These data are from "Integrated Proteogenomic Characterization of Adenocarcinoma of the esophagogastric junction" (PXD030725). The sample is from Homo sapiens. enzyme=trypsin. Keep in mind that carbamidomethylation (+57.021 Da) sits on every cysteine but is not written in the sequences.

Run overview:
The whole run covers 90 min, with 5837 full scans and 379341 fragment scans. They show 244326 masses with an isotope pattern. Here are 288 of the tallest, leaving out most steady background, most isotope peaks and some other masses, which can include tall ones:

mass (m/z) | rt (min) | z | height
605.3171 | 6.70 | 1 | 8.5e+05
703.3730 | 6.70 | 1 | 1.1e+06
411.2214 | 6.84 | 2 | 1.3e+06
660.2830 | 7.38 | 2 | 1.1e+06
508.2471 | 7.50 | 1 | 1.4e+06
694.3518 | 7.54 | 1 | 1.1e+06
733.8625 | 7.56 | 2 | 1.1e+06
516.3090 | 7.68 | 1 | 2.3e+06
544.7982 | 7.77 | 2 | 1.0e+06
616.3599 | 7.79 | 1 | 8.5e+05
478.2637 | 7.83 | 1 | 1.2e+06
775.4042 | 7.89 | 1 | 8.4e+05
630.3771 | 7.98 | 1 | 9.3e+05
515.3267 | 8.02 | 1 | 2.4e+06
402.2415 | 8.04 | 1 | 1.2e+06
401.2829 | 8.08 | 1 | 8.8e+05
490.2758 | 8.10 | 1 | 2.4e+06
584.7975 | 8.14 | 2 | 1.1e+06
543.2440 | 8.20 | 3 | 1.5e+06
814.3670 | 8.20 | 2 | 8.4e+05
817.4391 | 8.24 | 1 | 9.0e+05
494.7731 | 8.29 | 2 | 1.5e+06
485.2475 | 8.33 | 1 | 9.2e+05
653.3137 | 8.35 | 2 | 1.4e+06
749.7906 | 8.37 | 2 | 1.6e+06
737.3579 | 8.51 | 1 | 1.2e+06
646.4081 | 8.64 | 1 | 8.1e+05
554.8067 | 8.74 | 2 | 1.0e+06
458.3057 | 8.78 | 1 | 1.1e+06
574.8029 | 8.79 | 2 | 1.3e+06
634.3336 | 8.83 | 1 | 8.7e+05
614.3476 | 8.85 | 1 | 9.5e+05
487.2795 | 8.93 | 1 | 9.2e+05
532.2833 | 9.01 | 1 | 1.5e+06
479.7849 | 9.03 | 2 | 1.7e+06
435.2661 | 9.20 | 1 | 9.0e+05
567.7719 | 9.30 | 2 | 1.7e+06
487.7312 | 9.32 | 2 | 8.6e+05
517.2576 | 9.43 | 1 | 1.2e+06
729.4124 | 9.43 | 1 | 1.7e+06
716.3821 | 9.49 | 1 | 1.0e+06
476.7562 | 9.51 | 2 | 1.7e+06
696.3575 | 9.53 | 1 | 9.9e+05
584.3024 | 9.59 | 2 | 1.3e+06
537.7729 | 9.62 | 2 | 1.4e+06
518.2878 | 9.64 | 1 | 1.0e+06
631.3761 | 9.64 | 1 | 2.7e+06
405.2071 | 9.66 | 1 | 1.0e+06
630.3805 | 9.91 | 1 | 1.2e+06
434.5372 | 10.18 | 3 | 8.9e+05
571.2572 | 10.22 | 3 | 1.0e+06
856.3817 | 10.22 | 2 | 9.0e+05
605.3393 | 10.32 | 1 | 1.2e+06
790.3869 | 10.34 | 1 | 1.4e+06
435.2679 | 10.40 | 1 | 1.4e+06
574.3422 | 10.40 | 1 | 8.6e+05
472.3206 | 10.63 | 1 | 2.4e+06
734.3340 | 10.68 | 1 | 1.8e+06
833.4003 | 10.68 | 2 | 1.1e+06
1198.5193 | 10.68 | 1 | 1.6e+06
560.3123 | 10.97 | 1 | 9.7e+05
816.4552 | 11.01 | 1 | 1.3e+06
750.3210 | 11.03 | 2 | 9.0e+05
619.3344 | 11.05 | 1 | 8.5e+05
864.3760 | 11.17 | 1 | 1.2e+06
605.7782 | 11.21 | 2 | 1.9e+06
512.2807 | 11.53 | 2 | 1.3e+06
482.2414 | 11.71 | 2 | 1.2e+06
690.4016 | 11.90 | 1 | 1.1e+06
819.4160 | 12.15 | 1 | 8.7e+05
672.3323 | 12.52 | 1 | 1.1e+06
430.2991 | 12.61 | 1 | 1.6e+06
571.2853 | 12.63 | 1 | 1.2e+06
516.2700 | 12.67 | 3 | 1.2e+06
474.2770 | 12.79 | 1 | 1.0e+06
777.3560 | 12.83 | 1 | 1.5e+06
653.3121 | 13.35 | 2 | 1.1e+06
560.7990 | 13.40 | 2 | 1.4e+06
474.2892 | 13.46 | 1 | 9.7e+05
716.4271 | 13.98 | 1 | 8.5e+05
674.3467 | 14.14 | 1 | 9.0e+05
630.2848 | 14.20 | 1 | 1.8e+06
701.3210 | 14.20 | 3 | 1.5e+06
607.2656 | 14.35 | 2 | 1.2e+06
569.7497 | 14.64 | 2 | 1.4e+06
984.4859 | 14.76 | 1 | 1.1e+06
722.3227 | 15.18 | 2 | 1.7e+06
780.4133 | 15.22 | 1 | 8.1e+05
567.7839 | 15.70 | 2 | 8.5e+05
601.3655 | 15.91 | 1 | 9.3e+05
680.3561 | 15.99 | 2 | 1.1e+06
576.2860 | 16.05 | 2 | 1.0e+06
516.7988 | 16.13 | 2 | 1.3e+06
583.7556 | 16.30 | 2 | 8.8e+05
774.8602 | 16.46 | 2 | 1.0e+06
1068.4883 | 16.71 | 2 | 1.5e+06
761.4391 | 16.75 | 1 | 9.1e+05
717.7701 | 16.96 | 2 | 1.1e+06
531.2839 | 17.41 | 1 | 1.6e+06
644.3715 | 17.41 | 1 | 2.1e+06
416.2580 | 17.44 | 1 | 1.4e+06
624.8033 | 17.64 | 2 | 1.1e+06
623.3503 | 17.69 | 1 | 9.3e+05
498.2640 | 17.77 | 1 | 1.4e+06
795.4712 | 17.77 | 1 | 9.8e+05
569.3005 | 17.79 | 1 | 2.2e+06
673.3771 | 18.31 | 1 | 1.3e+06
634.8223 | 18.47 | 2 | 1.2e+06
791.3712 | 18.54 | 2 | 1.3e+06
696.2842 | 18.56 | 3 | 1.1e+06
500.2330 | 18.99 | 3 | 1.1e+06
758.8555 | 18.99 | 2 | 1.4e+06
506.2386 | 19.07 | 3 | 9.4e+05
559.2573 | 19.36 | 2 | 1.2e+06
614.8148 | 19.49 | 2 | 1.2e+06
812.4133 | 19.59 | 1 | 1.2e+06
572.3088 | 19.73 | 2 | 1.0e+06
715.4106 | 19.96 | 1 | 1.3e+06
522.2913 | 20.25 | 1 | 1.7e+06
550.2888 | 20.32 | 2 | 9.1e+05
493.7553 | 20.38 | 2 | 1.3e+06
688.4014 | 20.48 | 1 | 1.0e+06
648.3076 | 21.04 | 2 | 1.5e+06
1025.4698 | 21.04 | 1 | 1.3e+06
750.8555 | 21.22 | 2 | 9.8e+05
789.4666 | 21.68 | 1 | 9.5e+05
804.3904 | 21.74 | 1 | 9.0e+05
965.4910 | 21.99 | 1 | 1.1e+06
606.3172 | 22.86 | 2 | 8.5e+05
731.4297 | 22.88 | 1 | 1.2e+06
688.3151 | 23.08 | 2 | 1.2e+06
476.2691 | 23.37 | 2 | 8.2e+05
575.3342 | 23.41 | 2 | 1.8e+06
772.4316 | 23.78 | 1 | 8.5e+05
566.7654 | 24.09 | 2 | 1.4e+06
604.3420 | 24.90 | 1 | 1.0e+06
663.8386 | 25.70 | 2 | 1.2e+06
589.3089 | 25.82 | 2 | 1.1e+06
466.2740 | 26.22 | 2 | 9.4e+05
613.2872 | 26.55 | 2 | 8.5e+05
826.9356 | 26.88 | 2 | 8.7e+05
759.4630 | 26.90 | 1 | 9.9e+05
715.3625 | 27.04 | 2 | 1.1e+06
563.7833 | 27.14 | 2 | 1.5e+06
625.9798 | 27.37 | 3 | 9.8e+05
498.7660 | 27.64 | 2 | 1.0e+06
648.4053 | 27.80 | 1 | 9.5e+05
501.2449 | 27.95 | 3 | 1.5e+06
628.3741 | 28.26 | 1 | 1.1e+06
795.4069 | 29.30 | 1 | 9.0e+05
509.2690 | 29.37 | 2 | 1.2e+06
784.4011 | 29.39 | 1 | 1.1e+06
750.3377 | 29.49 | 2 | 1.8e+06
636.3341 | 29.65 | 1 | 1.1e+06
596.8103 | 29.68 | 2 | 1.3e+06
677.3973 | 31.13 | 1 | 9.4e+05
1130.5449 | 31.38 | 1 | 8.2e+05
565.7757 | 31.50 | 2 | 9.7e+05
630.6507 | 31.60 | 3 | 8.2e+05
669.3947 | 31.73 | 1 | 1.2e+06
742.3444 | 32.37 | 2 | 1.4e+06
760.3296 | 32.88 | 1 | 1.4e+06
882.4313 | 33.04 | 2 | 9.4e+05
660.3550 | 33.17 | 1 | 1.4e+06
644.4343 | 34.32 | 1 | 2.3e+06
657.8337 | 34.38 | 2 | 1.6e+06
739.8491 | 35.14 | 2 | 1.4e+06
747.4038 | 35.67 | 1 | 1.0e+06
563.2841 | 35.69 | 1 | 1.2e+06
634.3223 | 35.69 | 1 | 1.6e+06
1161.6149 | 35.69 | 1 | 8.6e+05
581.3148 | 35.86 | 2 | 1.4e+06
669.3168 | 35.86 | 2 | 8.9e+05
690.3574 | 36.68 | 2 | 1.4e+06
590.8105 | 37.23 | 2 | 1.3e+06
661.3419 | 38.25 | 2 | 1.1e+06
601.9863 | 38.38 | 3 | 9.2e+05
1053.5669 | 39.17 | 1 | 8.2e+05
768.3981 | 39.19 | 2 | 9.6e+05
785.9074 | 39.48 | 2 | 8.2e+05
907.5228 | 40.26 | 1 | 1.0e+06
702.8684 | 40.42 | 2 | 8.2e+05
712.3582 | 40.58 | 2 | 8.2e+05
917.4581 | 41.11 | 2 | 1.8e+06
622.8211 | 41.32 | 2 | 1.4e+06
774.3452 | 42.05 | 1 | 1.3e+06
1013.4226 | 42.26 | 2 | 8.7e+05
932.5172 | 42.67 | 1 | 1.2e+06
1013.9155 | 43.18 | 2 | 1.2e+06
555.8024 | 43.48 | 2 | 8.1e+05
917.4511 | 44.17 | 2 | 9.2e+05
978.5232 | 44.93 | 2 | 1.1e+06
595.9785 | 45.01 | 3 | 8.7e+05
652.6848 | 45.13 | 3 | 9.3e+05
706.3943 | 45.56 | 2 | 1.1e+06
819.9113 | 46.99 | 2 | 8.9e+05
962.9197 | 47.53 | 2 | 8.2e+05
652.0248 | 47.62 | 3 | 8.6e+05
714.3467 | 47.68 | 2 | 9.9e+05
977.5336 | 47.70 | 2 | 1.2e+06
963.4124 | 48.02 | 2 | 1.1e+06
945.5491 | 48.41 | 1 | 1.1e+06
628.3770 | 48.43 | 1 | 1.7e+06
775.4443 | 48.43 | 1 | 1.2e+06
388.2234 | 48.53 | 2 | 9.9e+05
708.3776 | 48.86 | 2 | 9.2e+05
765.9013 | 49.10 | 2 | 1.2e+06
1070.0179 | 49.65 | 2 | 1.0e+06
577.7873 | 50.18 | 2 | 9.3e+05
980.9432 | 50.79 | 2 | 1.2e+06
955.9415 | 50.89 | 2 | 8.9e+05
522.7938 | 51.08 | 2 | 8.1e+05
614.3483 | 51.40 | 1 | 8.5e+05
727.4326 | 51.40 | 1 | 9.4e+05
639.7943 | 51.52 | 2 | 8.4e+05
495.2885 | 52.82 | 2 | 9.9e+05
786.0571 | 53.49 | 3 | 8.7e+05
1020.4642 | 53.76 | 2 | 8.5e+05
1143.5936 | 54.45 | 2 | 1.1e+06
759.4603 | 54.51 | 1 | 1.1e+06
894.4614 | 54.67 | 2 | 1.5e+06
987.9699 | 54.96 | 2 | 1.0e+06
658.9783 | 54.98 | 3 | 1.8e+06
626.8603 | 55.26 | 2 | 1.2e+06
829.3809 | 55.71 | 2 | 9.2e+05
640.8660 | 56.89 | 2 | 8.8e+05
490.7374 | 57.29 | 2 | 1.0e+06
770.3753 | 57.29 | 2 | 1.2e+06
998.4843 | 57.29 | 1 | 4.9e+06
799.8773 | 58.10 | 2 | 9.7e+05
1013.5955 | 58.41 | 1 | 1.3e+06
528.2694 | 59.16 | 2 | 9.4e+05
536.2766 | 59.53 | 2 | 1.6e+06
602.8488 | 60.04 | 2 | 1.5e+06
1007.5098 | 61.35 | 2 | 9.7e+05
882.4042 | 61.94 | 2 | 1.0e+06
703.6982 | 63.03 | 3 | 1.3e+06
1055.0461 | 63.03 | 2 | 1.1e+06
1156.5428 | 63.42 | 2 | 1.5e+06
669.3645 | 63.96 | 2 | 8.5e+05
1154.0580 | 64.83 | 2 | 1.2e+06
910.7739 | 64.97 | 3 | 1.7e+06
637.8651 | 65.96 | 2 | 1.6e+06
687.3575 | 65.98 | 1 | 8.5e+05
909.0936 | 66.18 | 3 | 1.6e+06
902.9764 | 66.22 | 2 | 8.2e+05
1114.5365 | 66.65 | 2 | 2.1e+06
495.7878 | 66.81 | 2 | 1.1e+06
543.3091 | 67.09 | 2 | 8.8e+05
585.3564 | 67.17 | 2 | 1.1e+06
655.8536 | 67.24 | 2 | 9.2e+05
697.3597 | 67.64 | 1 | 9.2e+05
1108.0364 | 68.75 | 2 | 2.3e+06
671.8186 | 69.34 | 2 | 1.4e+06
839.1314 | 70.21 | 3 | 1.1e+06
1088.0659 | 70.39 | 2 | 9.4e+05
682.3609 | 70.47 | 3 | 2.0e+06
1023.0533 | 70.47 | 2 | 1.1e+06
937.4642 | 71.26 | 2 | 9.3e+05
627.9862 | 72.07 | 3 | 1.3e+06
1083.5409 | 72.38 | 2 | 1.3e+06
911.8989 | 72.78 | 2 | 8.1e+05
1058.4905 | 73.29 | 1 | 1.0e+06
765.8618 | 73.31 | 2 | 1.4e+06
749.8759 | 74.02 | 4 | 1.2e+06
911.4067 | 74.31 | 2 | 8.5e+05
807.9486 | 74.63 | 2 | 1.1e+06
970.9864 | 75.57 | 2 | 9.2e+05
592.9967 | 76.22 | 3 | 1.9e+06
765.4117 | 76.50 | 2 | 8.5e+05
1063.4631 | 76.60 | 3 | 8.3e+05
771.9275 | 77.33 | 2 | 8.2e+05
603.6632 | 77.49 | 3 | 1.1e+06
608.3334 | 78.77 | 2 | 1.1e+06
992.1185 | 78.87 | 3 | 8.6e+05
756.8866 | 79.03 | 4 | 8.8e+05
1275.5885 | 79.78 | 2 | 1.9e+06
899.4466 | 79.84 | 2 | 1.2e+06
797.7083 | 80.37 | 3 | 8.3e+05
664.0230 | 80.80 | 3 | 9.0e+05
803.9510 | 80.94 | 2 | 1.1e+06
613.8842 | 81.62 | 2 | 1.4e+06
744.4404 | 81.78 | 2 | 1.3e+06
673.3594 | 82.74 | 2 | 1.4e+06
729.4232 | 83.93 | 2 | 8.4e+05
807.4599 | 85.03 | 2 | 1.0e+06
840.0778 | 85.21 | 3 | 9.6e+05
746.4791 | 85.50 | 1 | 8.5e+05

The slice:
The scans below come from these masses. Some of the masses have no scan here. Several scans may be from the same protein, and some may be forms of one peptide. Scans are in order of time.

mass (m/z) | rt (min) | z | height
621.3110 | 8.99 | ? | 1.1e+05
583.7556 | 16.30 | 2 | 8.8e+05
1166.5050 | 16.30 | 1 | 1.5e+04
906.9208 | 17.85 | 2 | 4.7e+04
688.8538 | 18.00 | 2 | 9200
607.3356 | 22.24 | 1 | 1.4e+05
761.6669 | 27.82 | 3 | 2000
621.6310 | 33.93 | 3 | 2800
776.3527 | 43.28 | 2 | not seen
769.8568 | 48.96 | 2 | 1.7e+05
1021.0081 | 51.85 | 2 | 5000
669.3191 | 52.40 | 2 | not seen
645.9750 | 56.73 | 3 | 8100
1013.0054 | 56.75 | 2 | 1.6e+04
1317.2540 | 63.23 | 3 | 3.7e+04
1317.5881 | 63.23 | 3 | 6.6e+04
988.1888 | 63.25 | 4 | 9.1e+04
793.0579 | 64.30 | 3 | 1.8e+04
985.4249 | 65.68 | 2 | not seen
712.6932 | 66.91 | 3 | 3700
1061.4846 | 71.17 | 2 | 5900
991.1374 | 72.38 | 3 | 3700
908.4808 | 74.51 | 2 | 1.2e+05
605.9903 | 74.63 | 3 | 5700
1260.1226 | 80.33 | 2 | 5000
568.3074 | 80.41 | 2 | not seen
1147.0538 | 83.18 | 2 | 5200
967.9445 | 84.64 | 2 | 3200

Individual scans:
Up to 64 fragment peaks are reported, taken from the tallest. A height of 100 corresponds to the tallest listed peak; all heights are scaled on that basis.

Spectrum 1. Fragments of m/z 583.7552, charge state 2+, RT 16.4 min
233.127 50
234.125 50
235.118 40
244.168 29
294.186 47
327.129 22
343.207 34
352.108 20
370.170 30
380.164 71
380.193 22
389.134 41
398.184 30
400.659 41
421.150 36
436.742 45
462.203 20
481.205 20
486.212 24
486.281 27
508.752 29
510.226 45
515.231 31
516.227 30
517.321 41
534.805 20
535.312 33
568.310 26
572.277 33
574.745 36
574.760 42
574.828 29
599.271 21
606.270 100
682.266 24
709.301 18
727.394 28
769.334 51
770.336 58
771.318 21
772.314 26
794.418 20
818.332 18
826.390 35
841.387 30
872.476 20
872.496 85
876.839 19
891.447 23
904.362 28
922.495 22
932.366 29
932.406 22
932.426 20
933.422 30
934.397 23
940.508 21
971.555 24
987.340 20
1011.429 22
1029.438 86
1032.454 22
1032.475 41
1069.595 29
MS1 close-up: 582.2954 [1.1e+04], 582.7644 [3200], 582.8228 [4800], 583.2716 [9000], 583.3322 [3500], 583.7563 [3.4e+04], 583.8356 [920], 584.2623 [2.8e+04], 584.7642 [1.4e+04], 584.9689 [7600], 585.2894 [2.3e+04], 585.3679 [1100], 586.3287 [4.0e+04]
Peptide candidates:
#1 HPYYPCMAK - 0.99
Source protein: Ubiquitin carboxyl-terminal hydrolase 24 (USP24, Q9UPU5)
Peaks accounted for: 606.270 [y_5], 769.334 [y_6], 932.406 [y_7], 1029.438 [y_8], 515.231 [y_8^2], 235.118 [b_2], 398.184 [b_3], 818.332 [b_6], 380.164 [b_3-H2O], 400.659 [b_6-H2O^2], 574.760 [p-H2O^2], 421.150 [int. YPC]

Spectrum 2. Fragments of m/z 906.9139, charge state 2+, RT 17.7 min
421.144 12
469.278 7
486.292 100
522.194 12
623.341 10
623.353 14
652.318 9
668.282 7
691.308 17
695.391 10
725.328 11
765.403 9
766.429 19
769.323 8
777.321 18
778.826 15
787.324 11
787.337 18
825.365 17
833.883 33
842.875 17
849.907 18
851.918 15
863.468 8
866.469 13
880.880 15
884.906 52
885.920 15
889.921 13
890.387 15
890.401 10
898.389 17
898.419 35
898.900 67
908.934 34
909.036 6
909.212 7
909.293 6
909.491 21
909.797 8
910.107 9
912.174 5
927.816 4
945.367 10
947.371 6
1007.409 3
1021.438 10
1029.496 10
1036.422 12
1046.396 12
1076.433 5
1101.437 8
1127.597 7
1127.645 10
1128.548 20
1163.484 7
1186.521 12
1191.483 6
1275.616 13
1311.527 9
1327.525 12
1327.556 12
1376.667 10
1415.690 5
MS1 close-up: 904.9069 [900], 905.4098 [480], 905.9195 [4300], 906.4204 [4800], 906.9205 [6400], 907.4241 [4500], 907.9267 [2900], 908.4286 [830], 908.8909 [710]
Peptide candidates:
#1 NHGETFTCTAAHPELK - 0.85
Source protein: Immunoglobulin alpha-2 heavy chain (P0DOX2) (or a close relative)
Peaks accounted for: 486.292 [y_4], 623.353 [y_5], 866.469 [y_8], 849.907 [y_15^2], 787.337 [b_7], 947.371 [b_8], 1327.556 [b_12], 777.321 [b_14^2], 833.883 [b_15^2], 421.144 [b_4-NH3], 522.194 [b_5-NH3], 668.282 [b_6-H2O], 769.323 [b_7-H2O], 1101.437 [b_10-H2O], 825.365 [b_15-NH3^2], 898.419 [p-NH3^2]

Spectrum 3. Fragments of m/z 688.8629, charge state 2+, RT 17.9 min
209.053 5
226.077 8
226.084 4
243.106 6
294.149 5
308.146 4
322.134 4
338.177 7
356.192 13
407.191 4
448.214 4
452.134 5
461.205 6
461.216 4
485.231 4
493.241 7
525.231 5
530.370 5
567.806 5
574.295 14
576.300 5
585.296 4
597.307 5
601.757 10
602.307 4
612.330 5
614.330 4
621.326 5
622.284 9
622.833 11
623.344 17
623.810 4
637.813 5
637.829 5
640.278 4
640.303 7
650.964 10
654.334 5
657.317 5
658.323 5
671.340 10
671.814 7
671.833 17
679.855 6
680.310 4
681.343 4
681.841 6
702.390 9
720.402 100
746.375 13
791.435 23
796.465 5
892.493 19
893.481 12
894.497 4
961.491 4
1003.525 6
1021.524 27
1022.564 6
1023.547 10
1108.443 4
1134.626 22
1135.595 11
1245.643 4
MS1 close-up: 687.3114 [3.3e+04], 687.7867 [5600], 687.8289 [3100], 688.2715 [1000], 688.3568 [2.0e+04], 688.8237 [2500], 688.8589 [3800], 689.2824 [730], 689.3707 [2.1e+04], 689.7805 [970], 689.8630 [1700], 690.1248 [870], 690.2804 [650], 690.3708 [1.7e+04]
Peptide candidates:
#1 NQLETAPPHELK - 0.99
Source protein: Ubiquitin carboxyl-terminal hydrolase 24 (USP24, Q9UPU5)
Peaks accounted for: 623.344 [y_5], 720.402 [y_6], 791.435 [y_7], 892.493 [y_8], 1021.524 [y_9], 1134.626 [y_10], 567.806 [y_10^2], 243.106 [b_2], 356.192 [b_3], 485.231 [b_4], 657.317 [b_6], 702.390 [y_6-H2O], 1003.525 [y_9-H2O], 1245.643 [y_11-NH3], 622.833 [y_11-H2O^2], 226.084 [b_2-NH3], 338.177 [b_3-H2O], 640.278 [b_6-NH3], 679.855 [p-H2O^2], 574.295 [int. PPHEL]

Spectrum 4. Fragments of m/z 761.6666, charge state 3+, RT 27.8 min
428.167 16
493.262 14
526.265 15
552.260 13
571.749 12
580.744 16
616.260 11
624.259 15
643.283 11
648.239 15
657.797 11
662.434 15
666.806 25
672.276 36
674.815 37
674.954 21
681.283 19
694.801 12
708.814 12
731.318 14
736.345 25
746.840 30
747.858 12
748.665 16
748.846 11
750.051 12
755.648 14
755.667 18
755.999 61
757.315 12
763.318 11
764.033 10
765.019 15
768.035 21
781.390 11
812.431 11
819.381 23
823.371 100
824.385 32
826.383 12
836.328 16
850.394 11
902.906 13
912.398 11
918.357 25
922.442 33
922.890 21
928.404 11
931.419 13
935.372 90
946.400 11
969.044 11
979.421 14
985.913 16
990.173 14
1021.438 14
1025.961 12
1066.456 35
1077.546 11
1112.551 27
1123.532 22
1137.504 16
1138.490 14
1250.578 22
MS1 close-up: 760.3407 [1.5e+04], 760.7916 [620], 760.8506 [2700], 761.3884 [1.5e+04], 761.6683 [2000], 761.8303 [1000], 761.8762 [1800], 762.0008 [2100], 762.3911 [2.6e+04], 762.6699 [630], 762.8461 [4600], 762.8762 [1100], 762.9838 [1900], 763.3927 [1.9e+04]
Peptide candidates:
#1 MSEHYWTPQSNVSNETSTGK - 0.90
Source protein: Ubiquitin carboxyl-terminal hydrolase 24 (USP24, Q9UPU5)
Peaks accounted for: 493.262 [y_5], 736.345 [y_7], 823.371 [y_8], 922.442 [y_9], 1123.532 [y_11], 674.815 [y_13^2], 648.239 [b_5], 935.372 [b_7], 580.744 [b_9^2], 624.259 [b_10^2], 681.283 [b_11^2], 946.400 [b_16^2], 571.749 [b_9-H2O^2], 672.276 [b_11-H2O^2], 755.667 [p-H2O^3], 755.999 [p-NH3^3]

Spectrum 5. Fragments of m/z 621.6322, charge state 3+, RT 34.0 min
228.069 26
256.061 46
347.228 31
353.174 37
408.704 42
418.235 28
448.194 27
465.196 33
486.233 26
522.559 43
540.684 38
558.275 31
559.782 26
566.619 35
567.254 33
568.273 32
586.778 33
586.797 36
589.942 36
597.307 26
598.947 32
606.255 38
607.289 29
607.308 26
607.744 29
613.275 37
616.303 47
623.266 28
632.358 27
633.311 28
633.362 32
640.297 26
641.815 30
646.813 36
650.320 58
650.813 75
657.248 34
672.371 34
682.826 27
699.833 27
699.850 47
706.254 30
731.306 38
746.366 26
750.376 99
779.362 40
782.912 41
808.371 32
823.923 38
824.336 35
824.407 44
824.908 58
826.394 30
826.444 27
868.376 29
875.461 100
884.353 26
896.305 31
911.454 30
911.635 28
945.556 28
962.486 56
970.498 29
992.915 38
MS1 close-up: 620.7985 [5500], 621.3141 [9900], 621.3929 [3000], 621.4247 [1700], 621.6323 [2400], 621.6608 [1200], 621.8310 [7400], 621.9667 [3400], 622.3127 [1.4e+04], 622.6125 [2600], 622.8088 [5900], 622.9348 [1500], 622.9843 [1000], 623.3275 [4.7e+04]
Peptide candidates:
#1 DTFTVEAHSNETIGSVR - 0.90
Source protein: Ubiquitin carboxyl-terminal hydrolase 24 (USP24, Q9UPU5)
Peaks accounted for: 418.235 [y_4], 875.461 [y_8], 962.486 [y_9], 650.320 [y_12^2], 699.850 [y_13^2], 750.376 [y_14^2], 823.923 [y_15^2], 465.196 [b_4], 641.815 [y_12-NH3^2], 607.744 [b_11-NH3^2]

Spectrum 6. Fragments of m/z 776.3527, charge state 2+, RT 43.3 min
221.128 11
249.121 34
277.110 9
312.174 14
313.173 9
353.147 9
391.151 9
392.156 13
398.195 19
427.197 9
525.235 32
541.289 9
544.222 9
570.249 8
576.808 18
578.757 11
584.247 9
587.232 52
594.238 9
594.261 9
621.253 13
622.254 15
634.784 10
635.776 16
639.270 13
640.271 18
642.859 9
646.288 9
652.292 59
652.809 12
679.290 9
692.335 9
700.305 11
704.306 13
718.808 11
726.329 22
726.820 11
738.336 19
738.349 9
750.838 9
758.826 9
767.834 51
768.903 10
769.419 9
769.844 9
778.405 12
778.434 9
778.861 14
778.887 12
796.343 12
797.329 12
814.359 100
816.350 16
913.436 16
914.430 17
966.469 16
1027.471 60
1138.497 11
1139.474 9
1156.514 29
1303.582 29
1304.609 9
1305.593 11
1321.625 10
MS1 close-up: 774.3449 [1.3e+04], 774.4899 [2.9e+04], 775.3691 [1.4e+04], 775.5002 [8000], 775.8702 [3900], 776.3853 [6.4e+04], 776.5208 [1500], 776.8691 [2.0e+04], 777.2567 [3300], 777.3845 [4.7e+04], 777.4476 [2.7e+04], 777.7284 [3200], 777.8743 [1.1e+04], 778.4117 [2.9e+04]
Peptide candidates:
#1 TFFENVNLCDHR - 0.99
Source protein: Ubiquitin carboxyl-terminal hydrolase 24 (USP24, Q9UPU5)
Peaks accounted for: 312.174 [y_2], 427.197 [y_3], 587.232 [y_4], 700.305 [y_5], 814.359 [y_6], 913.436 [y_7], 1027.471 [y_8], 1156.514 [y_9], 578.757 [y_9^2], 1303.582 [y_10], 652.292 [y_10^2], 249.121 [b_2], 525.235 [b_4], 639.270 [b_5], 738.349 [b_6], 796.343 [y_6-H2O], 797.329 [y_6-NH3], 1138.497 [y_9-H2O], 1139.474 [y_9-NH3], 570.249 [y_9-NH3^2], 621.253 [b_5-H2O], 622.254 [b_5-NH3], 221.128 [a_2], 767.834 [p-NH3^2]

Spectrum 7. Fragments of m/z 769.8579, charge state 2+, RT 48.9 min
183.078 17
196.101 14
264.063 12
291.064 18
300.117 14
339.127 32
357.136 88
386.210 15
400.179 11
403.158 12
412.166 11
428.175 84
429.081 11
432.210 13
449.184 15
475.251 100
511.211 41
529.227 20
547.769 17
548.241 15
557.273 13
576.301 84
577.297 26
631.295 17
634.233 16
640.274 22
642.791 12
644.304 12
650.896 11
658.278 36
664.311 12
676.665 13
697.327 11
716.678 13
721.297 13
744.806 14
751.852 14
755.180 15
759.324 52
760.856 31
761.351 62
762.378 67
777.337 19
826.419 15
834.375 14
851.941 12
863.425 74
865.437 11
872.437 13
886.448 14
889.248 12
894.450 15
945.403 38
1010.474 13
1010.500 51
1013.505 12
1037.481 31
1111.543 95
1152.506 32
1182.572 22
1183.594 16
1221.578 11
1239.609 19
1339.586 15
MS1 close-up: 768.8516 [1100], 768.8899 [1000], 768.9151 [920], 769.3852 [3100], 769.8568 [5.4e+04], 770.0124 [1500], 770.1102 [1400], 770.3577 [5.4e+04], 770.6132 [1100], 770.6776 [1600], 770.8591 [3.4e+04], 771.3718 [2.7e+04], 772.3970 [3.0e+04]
Peptide candidates:
#1 (+26)-DASGATFTWTPSSGK - 0.90
Source protein: Immunoglobulin alpha-2 heavy chain (P0DOX2) (or a close relative)
Peaks accounted for: 475.251 [y_5], 576.301 [y_6], 762.378 [y_7], 863.425 [y_8], 432.210 [y_8^2], 1010.500 [y_9], 1111.543 [y_10], 1182.572 [y_11], 1239.609 [y_12], 300.117 [b_3], 357.136 [b_4], 428.175 [b_5], 529.227 [b_6], 777.337 [b_8], 547.769 [y_10-NH3^2], 1221.578 [y_12-H2O], 339.127 [b_4-H2O], 511.211 [b_6-H2O], 658.278 [b_7-H2O], 759.324 [b_8-H2O], 945.403 [b_9-H2O], 400.179 [a_5], 760.856 [p-H2O^2], 761.351 [p-NH3^2]

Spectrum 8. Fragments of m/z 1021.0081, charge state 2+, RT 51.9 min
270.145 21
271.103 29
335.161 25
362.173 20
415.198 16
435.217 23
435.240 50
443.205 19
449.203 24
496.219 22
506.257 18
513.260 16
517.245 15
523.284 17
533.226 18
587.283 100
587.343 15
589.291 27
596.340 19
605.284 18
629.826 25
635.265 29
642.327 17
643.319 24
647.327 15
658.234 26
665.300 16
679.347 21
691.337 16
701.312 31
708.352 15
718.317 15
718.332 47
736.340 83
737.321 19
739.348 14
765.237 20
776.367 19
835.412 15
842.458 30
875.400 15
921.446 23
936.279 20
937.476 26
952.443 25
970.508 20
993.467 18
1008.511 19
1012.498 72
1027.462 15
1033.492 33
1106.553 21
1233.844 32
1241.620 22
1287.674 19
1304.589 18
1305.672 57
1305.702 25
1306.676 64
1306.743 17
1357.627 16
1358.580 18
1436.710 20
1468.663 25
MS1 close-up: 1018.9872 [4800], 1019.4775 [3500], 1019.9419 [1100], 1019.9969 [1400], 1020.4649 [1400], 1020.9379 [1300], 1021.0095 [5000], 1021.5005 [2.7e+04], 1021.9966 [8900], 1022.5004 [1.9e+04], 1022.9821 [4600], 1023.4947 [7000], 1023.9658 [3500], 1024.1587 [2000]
Peptide candidates:
#1 M(ox)LTATAMPTVATSVQSPYR - 0.90
Source protein: Ubiquitin carboxyl-terminal hydrolase 24 (USP24, Q9UPU5)
Peaks accounted for: 435.240 [y_3], 937.476 [y_8], 1008.511 [y_9], 1305.672 [y_12], 1436.710 [y_13], 362.173 [b_3], 736.340 [b_7], 1033.492 [b_10], 1287.674 [y_12-H2O], 415.198 [b_4-H2O], 587.283 [b_6-H2O], 718.332 [b_7-H2O], 1012.498 [p-NH3^2], 1306.676 [y_12 isotope]

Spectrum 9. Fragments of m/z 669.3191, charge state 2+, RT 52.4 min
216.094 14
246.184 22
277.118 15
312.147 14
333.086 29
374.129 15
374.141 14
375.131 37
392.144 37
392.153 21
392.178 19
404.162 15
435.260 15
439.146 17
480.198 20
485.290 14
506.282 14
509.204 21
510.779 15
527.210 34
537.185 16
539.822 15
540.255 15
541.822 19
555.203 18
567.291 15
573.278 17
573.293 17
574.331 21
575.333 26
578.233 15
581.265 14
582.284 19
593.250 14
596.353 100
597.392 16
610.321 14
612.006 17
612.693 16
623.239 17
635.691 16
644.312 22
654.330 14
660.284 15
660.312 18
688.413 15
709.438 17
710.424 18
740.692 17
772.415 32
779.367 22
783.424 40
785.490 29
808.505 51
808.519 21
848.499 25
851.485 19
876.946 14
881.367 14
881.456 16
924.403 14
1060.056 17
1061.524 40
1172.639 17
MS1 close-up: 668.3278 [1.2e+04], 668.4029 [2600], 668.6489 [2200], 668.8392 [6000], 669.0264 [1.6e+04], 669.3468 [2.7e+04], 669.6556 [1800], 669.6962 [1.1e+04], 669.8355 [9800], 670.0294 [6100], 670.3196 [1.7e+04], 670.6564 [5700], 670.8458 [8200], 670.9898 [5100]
Peptide candidates:
#1 EFDYLPPVDSR - 0.90
Source protein: Ubiquitin carboxyl-terminal hydrolase 24 (USP24, Q9UPU5)
Peaks accounted for: 573.293 [y_5], 783.424 [y_7], 1061.524 [y_9], 277.118 [b_2], 392.144 [b_3], 555.203 [b_4], 374.129 [b_3-H2O], 537.185 [b_4-H2O], 527.210 [a_4], 660.312 [p-H2O^2]

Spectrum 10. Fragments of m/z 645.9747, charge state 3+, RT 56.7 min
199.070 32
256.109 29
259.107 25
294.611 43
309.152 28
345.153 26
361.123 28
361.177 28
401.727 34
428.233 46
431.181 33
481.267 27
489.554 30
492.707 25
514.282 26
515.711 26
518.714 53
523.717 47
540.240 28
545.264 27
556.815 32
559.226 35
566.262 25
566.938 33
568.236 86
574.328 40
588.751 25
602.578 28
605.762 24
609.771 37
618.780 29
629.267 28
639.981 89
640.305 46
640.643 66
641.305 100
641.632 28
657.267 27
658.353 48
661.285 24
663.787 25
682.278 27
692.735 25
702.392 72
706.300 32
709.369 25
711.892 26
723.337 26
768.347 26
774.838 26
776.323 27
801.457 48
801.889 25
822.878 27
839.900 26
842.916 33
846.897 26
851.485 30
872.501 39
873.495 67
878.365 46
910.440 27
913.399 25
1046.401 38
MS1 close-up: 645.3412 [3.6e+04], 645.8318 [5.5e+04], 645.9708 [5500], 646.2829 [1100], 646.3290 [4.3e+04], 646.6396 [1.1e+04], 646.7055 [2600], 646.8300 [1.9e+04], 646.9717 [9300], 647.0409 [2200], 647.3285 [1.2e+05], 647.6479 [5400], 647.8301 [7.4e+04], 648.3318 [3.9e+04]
Peptide candidates:
#1 ENSHHWSWAVQWLQK - 0.90
Source protein: Ubiquitin carboxyl-terminal hydrolase 24 (USP24, Q9UPU5)
Peaks accounted for: 574.328 [y_4], 702.392 [y_5], 801.457 [y_6], 872.501 [y_7], 878.365 [b_7], 568.236 [b_9^2], 774.838 [b_12^2], 428.233 [y_7-NH3^2], 294.611 [b_5-NH3^2], 1046.401 [b_8-H2O], 523.717 [b_8-H2O^2], 559.226 [b_9-H2O^2], 822.878 [b_13-NH3^2], 639.981 [p-H2O^3], 640.305 [p-NH3^3], 345.153 [int. SWA], 640.643 [p-NH3^3 isotope]

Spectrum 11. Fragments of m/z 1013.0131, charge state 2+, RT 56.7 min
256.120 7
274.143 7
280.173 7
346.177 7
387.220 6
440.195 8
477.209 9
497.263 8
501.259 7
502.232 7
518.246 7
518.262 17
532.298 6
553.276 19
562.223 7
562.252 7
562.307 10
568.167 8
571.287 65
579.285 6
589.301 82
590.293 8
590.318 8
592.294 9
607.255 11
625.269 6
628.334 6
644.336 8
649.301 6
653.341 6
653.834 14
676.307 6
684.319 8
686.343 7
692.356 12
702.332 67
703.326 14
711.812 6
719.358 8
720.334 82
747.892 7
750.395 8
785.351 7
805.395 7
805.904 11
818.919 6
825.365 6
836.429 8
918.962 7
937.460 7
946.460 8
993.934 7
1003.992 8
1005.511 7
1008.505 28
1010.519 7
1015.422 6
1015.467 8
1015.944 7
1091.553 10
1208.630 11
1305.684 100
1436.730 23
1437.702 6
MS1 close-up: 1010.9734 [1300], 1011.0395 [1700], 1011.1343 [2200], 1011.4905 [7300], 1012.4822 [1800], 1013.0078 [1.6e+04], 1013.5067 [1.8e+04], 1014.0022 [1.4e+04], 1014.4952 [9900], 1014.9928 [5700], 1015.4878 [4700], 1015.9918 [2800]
Compared with scan 8, this peptide measures about 15.99 Da lighter. The peaks in common include scan 8's y_8, y_9, y_12 and y_13. Shifted by that mass: scan 8's b_3 to 346.177, b_7 to 720.334.
Peptide candidates:
#1 MLTATAMPTVATSVQSPYR - 0.90
Source protein: Ubiquitin carboxyl-terminal hydrolase 24 (USP24, Q9UPU5)
Peaks accounted for: 836.429 [y_7], 937.460 [y_8], 1008.505 [y_9], 1208.630 [y_11], 1305.684 [y_12], 653.341 [y_12^2], 1436.730 [y_13], 346.177 [b_3], 518.262 [b_5], 589.301 [b_6], 720.334 [b_7], 644.336 [y_12-H2O^2], 571.287 [b_6-H2O], 702.332 [b_7-H2O], 1003.992 [p-H2O^2], 387.220 [int. LTAT]

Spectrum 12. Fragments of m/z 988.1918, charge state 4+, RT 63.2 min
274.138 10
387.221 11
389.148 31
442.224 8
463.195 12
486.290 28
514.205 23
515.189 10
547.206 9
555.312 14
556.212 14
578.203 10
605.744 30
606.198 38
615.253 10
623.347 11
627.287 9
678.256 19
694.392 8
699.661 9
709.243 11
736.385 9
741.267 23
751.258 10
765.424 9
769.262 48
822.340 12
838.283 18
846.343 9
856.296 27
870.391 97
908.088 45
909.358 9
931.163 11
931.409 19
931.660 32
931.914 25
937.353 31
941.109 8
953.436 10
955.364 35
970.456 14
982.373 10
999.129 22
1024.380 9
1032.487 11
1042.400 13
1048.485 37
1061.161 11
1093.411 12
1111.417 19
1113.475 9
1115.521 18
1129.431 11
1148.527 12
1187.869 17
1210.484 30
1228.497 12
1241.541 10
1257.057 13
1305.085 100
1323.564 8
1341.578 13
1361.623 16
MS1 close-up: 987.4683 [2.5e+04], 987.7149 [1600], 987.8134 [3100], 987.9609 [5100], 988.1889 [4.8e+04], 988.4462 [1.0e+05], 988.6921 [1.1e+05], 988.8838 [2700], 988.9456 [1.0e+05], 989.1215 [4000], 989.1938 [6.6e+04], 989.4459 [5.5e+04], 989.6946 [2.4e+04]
Peptide candidates:
#1 DLCGCYSVSSVLPGCAQPWNHGETFTCTAAHPELK - 0.90
Source protein: Immunoglobulin alpha-2 heavy chain (P0DOX2) (or a close relative)
Peaks accounted for: 486.290 [y_4], 623.347 [y_5], 694.392 [y_6], 765.424 [y_7], 1048.485 [y_18^2], 1305.085 [y_23^2], 870.391 [y_23^3], 1361.623 [y_24^2], 908.088 [y_24^3], 941.109 [y_25^3], 999.129 [y_27^3], 1061.161 [y_29^3], 1115.521 [y_30^3], 1187.869 [y_32^3], 931.163 [y_33^4], 389.148 [b_3], 606.198 [b_5], 769.262 [b_6], 856.296 [b_7], 955.364 [b_8], 1042.400 [b_9], 1129.431 [b_10], 1228.497 [b_11], 1341.578 [b_12], 751.258 [b_6-H2O], 838.283 [b_7-H2O], 937.353 [b_8-H2O], 1024.380 [b_9-H2O], 1111.417 [b_10-H2O], 1210.484 [b_11-H2O], 1323.564 [b_12-H2O], 578.203 [a_5], 741.267 [a_6], 274.138 [int. SVS], 387.221 [int. SSVL], 514.205 [int. PGCAQ], 931.409 [y_33^4 isotope], 931.660 [y_33^4 2nd isotope], 931.914 [y_33^4 3rd isotope]

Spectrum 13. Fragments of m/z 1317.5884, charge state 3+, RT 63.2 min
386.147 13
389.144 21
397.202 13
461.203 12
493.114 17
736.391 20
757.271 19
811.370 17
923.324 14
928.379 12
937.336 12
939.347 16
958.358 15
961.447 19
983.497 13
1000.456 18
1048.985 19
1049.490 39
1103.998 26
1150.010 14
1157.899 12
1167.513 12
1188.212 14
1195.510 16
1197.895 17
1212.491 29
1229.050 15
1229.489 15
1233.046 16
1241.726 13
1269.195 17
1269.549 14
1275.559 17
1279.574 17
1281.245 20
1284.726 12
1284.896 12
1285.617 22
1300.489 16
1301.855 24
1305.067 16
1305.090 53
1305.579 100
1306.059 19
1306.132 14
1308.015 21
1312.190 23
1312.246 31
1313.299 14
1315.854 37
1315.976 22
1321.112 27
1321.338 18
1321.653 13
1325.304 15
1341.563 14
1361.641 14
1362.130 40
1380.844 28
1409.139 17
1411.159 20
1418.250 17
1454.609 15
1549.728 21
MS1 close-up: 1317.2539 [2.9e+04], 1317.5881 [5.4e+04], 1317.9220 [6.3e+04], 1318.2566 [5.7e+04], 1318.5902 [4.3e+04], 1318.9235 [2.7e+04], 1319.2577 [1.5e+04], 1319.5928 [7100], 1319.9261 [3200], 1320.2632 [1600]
Peptide candidates: no reliable match

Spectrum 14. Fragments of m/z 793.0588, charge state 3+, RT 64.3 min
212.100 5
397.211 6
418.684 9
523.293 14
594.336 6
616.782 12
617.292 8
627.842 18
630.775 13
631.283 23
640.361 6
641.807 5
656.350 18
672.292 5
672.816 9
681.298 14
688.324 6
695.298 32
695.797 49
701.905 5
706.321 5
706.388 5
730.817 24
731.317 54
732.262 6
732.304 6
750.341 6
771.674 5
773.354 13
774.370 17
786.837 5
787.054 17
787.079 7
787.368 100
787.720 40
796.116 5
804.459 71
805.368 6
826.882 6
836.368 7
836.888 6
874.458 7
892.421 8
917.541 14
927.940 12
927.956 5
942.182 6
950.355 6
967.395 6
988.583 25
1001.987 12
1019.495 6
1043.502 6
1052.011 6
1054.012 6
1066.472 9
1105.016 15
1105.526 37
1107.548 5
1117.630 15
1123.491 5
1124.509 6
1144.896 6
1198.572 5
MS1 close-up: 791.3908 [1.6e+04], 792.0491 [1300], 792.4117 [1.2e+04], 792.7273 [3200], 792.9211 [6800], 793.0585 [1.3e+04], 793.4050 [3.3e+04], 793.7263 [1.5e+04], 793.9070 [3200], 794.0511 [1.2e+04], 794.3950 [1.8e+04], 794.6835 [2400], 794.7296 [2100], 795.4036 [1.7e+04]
Peptide candidates:
#1 (+26)-KGETFSCMVGHEALPLAFTQK - 0.40
Source protein: Immunoglobulin alpha-2 heavy chain (P0DOX2) (or a close relative), if the peptide is right
Peaks accounted for: 523.293 [y_4], 594.336 [y_5], 804.459 [y_7], 917.541 [y_8], 988.583 [y_9], 1117.630 [y_10], 627.842 [y_11^2], 656.350 [y_12^2], 836.368 [b_7], 418.684 [b_7^2], 967.395 [b_8], 1066.472 [b_9], 1123.491 [b_10], 630.775 [b_11^2], 695.298 [b_12^2], 730.817 [b_13^2], 787.368 [b_14^2], 892.421 [b_16^2], 927.940 [b_17^2], 1052.011 [b_19^2], 826.882 [b_15-H2O^2], 1043.502 [b_19-NH3^2], 787.054 [p-H2O^3], 695.797 [b_12^2 isotope]

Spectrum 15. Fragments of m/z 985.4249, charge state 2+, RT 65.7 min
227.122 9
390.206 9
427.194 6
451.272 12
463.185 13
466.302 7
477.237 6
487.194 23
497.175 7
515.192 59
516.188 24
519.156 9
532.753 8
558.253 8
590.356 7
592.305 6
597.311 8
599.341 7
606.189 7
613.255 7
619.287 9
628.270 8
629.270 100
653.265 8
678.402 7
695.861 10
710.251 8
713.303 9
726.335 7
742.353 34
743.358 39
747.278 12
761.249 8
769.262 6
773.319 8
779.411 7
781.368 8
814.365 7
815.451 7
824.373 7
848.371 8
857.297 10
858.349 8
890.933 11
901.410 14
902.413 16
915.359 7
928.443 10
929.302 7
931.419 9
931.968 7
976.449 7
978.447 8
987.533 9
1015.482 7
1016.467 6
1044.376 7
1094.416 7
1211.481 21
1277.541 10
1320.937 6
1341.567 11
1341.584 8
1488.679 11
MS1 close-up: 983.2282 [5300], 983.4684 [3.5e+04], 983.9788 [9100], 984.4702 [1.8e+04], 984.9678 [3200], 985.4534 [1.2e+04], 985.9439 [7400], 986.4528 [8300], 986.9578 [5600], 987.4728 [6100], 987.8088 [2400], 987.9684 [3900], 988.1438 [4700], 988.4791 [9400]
Peptide candidates:
#1 DLCGCYSVSSVLPGCAQP - 0.80
Source protein: Immunoglobulin alpha-2 heavy chain (P0DOX2) (or a close relative), if the peptide is right
Peaks accounted for: 629.270 [y_6], 742.353 [y_7], 928.443 [y_9], 1015.482 [y_10], 769.262 [b_6], 1341.584 [b_12], 515.192 [y_5-NH3]

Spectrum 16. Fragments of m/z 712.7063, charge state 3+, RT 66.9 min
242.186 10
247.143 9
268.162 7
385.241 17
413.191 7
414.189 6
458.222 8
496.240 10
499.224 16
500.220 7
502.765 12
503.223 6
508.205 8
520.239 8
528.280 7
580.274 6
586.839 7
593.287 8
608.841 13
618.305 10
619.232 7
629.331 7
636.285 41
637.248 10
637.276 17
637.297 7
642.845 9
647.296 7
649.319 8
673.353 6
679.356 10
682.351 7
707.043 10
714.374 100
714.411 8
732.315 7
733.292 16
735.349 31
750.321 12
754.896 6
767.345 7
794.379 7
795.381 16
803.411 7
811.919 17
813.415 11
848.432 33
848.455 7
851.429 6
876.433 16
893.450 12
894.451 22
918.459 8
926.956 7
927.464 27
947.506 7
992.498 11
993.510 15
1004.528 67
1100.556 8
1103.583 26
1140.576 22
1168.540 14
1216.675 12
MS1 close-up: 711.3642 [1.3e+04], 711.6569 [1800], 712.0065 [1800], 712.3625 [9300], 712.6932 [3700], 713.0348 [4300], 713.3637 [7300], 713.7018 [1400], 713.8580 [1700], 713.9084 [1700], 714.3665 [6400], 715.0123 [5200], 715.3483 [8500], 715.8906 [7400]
Peptide candidates:
#1 VALTENYELVGVIVHSGQAH - 0.99
Source protein: Ubiquitin carboxyl-terminal hydrolase 24 (USP24, Q9UPU5)
Peaks accounted for: 499.224 [y_5], 636.285 [y_6], 735.349 [y_7], 848.432 [y_8], 947.506 [y_9], 1004.528 [y_10], 502.765 [y_10^2], 1103.583 [y_11], 1216.675 [y_12], 608.841 [y_12^2], 673.353 [y_13^2], 754.896 [y_14^2], 811.919 [y_15^2], 876.433 [y_16^2], 926.956 [y_17^2], 618.305 [y_17^3], 385.241 [b_4], 803.411 [y_15-NH3^2], 918.459 [y_17-NH3^2], 707.043 [p-NH3^3], 458.222 [int. LTEN], 508.205 [int. TENY], 520.239 [int. NYEL]

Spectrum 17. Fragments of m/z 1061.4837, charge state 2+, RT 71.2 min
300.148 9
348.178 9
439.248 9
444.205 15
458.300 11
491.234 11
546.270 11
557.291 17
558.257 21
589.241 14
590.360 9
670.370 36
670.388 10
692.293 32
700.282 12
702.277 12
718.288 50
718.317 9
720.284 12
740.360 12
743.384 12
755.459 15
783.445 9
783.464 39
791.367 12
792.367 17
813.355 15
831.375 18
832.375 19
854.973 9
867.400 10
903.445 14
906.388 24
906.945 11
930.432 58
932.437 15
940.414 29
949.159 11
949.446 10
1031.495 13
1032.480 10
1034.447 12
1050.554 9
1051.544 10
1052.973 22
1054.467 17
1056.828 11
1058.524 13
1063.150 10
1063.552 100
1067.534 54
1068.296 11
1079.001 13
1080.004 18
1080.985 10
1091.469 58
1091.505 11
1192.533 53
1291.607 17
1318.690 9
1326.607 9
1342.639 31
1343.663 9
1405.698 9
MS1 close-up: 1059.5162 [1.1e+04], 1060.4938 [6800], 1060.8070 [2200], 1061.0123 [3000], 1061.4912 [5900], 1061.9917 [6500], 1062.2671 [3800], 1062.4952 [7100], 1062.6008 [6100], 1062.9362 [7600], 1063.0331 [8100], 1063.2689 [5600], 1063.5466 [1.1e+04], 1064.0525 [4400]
Peptide candidates:
#1 EIWECLVTGQDVCELDR - 0.99
Source protein: Ubiquitin carboxyl-terminal hydrolase 24 (USP24, Q9UPU5)
Peaks accounted for: 692.293 [y_5], 791.367 [y_6], 906.388 [y_7], 1034.447 [y_8], 1091.469 [y_9], 1192.533 [y_10], 1291.607 [y_11], 940.414 [y_15^2], 558.257 [b_4], 718.288 [b_5], 831.375 [b_6], 930.432 [b_7], 1031.495 [b_8], 700.282 [b_5-H2O], 813.355 [b_6-H2O], 1052.973 [p-NH3^2], 589.241 [int. IWEC]

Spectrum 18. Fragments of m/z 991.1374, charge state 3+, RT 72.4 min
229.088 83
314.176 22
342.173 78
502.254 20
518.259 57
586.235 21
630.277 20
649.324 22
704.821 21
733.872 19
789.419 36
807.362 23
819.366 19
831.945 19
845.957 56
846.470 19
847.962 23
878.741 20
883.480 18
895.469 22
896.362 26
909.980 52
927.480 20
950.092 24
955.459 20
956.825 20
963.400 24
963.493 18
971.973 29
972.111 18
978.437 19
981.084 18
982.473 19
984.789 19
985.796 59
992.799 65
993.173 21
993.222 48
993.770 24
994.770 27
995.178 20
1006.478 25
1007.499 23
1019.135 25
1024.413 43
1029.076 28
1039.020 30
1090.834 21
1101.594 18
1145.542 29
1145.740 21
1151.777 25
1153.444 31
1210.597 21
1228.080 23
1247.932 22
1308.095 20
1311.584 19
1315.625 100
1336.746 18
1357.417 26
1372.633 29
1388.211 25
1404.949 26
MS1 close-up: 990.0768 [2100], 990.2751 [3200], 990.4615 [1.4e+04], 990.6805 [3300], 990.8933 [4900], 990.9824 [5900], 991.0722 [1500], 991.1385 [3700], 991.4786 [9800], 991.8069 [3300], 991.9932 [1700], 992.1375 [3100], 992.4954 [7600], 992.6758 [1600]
Peptide candidates:
#1 NNIPASGLHLFGINQLEEEDMMTNQR - 0.60
Source protein: Phosphoinositide 3-kinase adapter protein 1 (PIK3AP1, Q6ZUJ8), if the peptide is right
Peaks accounted for: 518.259 [y_4], 1024.413 [y_8], 1153.444 [y_9], 1315.625 [y_23^2], 229.088 [b_2], 342.173 [b_3], 909.980 [b_17^2], 1039.020 [b_19^2], 314.176 [a_3]

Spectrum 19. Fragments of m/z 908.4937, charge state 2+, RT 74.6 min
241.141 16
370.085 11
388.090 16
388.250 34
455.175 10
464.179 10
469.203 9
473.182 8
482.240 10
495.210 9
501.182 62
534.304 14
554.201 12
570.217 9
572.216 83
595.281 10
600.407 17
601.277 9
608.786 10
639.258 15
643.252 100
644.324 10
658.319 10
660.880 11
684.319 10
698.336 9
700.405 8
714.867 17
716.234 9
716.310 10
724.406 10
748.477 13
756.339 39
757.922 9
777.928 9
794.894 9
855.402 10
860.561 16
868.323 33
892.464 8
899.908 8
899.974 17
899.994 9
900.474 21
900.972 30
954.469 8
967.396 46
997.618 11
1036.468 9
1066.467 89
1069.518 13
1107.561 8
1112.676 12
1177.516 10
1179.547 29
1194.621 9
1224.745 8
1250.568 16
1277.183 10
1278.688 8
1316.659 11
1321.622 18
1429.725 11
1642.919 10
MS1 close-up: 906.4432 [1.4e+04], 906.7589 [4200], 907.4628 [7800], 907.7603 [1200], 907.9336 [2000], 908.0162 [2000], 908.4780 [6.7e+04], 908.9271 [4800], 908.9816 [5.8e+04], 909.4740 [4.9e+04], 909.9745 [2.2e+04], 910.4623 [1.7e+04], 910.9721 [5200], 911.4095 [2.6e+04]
Peptide candidates:
#1 FNSDQLNHLFVLIQK - 0.90
Source protein: Ubiquitin carboxyl-terminal hydrolase 24 (USP24, Q9UPU5)
Peaks accounted for: 388.250 [y_3], 600.407 [y_5], 860.561 [y_7], 997.618 [y_8], 1224.745 [y_10], 777.928 [y_13^2], 464.179 [b_4], 1069.518 [b_9], 608.786 [b_10^2], 658.319 [b_11^2], 714.867 [b_12^2], 899.974 [p-NH3^2], 900.474 [p-NH3^2 isotope], 900.972 [p-NH3^2 2nd isotope]

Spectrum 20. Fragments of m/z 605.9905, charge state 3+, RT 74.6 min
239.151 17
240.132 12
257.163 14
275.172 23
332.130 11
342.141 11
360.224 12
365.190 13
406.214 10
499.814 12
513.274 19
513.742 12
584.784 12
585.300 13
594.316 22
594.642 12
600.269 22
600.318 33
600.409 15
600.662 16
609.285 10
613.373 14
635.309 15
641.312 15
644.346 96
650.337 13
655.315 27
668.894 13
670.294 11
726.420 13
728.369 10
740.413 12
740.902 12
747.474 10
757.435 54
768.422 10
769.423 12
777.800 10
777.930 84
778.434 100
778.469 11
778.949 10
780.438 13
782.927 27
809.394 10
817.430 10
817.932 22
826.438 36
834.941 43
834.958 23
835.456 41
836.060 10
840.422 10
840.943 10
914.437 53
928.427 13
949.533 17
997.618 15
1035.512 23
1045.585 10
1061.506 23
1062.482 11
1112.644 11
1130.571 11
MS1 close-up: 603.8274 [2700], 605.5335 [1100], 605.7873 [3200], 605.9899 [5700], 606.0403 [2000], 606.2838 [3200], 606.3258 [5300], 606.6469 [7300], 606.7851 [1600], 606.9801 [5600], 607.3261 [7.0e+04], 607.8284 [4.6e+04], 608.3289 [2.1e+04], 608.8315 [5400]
Same neutral mass as scan 19, in a different charge state and at about the same time. The peaks in common include scan 19's y_5, y_8 and y_13^2.
Peptide candidates:
#1 FNSDQLNHLFVLIQK - 0.90
Source protein: Ubiquitin carboxyl-terminal hydrolase 24 (USP24, Q9UPU5)
Peaks accounted for: 275.172 [y_2], 600.409 [y_5], 747.474 [y_6], 997.618 [y_8], 777.930 [y_13^2], 834.958 [y_14^2], 257.163 [y_2-H2O], 769.423 [y_13-NH3^2], 600.269 [b_10-NH3^2], 826.438 [b_14-H2O^2], 600.318 [p-NH3^3], 365.190 [int. LNH], 778.434 [y_13^2 isotope], 835.456 [y_14^2 isotope]
Looks chimeric with: DVFHTTVNFINQNLR (3+), giving 644.346 [y_5], 757.435 [y_6], 914.437 [b_8], 1061.506 [b_9]

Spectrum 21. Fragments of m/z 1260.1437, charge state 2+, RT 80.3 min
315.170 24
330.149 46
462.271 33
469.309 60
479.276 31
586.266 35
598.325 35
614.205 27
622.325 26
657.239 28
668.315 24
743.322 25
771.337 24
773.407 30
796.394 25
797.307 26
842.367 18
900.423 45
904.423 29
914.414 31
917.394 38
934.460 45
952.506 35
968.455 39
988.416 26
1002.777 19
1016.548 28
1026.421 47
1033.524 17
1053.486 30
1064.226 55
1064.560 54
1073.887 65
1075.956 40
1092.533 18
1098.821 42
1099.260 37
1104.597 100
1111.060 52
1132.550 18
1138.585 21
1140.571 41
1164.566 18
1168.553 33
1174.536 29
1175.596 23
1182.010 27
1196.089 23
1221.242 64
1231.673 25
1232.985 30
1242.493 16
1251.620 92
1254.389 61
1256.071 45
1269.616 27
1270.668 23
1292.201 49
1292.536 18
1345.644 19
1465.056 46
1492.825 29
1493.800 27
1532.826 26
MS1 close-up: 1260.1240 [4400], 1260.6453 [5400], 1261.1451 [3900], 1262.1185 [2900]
Peptide candidates:
#1 QLCSPVDNIQIFTNDSLLTVNK - 0.60
#2 PPNITFPQGTLLDKSSRFCQGR - 0.10
Source protein: Ubiquitin carboxyl-terminal hydrolase 24 (USP24, Q9UPU5), if the peptide is right
Peaks accounted for (best match): 1104.597 [y_10], 1492.825 [y_13], 586.266 [b_5], 914.414 [b_8], 668.315 [b_6-NH3], 1251.620 [p-NH3^2]

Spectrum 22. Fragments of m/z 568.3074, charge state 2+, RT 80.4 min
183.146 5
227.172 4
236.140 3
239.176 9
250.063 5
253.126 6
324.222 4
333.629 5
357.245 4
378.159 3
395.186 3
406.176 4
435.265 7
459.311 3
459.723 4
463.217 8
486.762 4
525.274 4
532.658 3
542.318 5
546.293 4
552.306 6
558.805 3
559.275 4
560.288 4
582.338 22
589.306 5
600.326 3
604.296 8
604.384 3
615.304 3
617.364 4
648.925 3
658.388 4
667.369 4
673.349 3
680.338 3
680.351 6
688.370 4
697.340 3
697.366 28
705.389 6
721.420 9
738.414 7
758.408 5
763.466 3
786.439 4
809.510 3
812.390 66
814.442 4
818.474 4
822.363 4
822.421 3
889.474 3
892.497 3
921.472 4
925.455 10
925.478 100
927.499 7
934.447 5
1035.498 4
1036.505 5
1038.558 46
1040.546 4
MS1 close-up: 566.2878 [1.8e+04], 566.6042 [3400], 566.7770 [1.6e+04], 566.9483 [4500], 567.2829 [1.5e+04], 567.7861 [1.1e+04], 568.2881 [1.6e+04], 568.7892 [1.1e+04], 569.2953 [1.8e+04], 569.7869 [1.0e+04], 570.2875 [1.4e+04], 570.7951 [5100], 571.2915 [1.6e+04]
Peptide candidates:
#1 PLLDDFLFR - 0.99
Source protein: Ubiquitin carboxyl-terminal hydrolase 24 (USP24, Q9UPU5)
Peaks accounted for: 435.265 [y_3], 582.338 [y_4], 697.366 [y_5], 812.390 [y_6], 925.478 [y_7], 1038.558 [y_8], 324.222 [b_3], 814.442 [b_7], 680.338 [y_5-NH3], 183.146 [a_2], 786.439 [a_7]

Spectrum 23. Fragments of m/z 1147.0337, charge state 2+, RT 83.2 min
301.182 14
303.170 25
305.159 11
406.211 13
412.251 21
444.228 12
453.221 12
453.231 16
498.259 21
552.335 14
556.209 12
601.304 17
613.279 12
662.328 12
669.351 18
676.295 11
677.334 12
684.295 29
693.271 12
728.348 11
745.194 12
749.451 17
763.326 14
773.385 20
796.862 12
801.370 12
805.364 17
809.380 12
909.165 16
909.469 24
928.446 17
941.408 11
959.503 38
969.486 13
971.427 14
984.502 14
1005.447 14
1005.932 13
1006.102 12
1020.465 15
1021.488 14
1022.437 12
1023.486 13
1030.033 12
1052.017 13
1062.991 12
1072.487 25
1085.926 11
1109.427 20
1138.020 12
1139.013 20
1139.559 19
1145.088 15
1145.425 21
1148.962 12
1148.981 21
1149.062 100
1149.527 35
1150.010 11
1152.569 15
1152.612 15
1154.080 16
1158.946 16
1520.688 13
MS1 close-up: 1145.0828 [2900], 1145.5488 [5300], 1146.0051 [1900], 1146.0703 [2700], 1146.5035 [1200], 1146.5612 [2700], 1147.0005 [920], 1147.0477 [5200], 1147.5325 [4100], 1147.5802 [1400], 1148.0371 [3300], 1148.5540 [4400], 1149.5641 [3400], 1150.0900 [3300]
Peptide candidates:
#1 VAIQTMEVSDFTSTVACFMR - 0.90
Source protein: Ubiquitin carboxyl-terminal hydrolase 24 (USP24, Q9UPU5)
Peaks accounted for: 453.231 [y_3], 684.295 [y_5], 971.427 [y_8], 1072.487 [y_9], 1520.688 [y_13], 941.408 [y_16^2], 1005.447 [y_17^2], 412.251 [b_4], 773.385 [b_7], 959.503 [b_9], 1138.020 [p-H2O^2]

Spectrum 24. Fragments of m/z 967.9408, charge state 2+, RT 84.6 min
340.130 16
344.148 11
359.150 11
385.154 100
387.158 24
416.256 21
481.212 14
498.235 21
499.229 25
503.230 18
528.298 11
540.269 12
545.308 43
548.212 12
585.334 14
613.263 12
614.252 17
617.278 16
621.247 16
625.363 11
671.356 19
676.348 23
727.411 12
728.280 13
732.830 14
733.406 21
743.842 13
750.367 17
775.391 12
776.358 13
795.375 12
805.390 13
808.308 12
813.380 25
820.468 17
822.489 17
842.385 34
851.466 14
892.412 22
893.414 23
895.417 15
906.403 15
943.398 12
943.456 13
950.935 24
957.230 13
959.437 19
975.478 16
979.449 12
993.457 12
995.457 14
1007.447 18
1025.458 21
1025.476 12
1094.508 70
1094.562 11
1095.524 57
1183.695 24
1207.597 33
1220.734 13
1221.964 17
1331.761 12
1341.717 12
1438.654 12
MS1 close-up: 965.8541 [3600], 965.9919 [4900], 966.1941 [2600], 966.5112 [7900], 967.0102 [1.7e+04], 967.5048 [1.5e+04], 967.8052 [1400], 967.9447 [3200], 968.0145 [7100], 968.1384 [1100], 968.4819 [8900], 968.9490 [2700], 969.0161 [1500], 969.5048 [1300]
Peptide candidates:
#1 CQ(-nh3)LLDDLTTSEMEQLR - 0.75
Source protein: Ubiquitin carboxyl-terminal hydrolase 24 (USP24, Q9UPU5), if the peptide is right
Peaks accounted for: 416.256 [y_3], 545.308 [y_4], 676.348 [y_5], 805.390 [y_6], 892.412 [y_7], 993.457 [y_8], 1094.508 [y_9], 1207.597 [y_10], 385.154 [b_3], 498.235 [b_4], 613.263 [b_5], 728.280 [b_6], 481.212 [b_4-NH3], 1025.458 [b_9-H2O], 959.437 [p-NH3^2], 893.414 [y_7 isotope]

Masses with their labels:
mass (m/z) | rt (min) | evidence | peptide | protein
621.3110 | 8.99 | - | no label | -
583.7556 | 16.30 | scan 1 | HPYYPCMAK | USP24
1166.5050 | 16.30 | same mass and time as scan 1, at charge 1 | HPYYPCMAK | USP24
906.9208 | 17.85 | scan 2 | NHGETFTCTAAHPELK | Immunoglobulin alpha-2 heavy chain (P0DOX2) (or a close relative)
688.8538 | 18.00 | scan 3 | NQLETAPPHELK | USP24
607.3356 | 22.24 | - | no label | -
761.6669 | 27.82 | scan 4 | MSEHYWTPQSNVSNETSTGK | USP24
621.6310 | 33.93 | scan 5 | DTFTVEAHSNETIGSVR | USP24
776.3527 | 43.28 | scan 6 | TFFENVNLCDHR | USP24
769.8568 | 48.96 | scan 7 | (+26)-DASGATFTWTPSSGK | Immunoglobulin alpha-2 heavy chain (P0DOX2) (or a close relative)
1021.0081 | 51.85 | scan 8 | M(ox)LTATAMPTVATSVQSPYR | USP24
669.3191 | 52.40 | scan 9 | EFDYLPPVDSR | USP24
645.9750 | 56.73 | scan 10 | ENSHHWSWAVQWLQK | USP24
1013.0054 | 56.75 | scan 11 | MLTATAMPTVATSVQSPYR | USP24
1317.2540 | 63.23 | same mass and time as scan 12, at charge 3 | DLCGCYSVSSVLPGCAQPWNHGETFTCTAAHPELK | Immunoglobulin alpha-2 heavy chain (P0DOX2) (or a close relative)
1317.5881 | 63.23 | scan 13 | no label | -
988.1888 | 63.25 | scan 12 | DLCGCYSVSSVLPGCAQPWNHGETFTCTAAHPELK | Immunoglobulin alpha-2 heavy chain (P0DOX2) (or a close relative)
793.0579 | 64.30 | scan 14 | (+26)-KGETFSCMVGHEALPLAFTQK (only a guess) | Immunoglobulin alpha-2 heavy chain (P0DOX2) (or a close relative), if the peptide is right
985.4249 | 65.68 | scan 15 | DLCGCYSVSSVLPGCAQP (uncertain) | Immunoglobulin alpha-2 heavy chain (P0DOX2) (or a close relative), if the peptide is right
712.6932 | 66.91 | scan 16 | VALTENYELVGVIVHSGQAH | USP24
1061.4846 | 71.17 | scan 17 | EIWECLVTGQDVCELDR | USP24
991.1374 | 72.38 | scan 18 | NNIPASGLHLFGINQLEEEDMMTNQR (uncertain) | PIK3AP1, if the peptide is right
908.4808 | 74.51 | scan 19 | FNSDQLNHLFVLIQK | USP24
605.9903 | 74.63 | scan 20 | FNSDQLNHLFVLIQK | USP24
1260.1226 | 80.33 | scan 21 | QLCSPVDNIQIFTNDSLLTVNK (uncertain) | USP24, if the peptide is right
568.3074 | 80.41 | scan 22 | PLLDDFLFR | USP24
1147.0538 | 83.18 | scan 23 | VAIQTMEVSDFTSTVACFMR | USP24
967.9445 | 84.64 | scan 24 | CQ(-nh3)LLDDLTTSEMEQLR (uncertain) | USP24, if the peptide is right

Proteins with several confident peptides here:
- Scans 1, 3, 4, 5, 6, 8, 9, 10, 11, 16, 17, 19, 20, 22 and 23: 13 peptides of Ubiquitin carboxyl-terminal hydrolase 24 (USP24, Q9UPU5). These scans cover residues 504-518, 733-749, 794-805, 899-917, 971-987, 1317-1336, 1594-1602, 1673-1683, 1948-1967, 2155-2163, 2439-2450, 2519-2533 and 2535-2554 of its 2620 residues. Scans 21 and 24 may belong here too.
- Scans 2, 7 and 12: 3 peptides of Immunoglobulin alpha-2 heavy chain (P0DOX2). These scans cover residues 256-270 and 280-314 of its 455 residues. Each could also come from a close relative. Scans 14 and 15 may belong here too.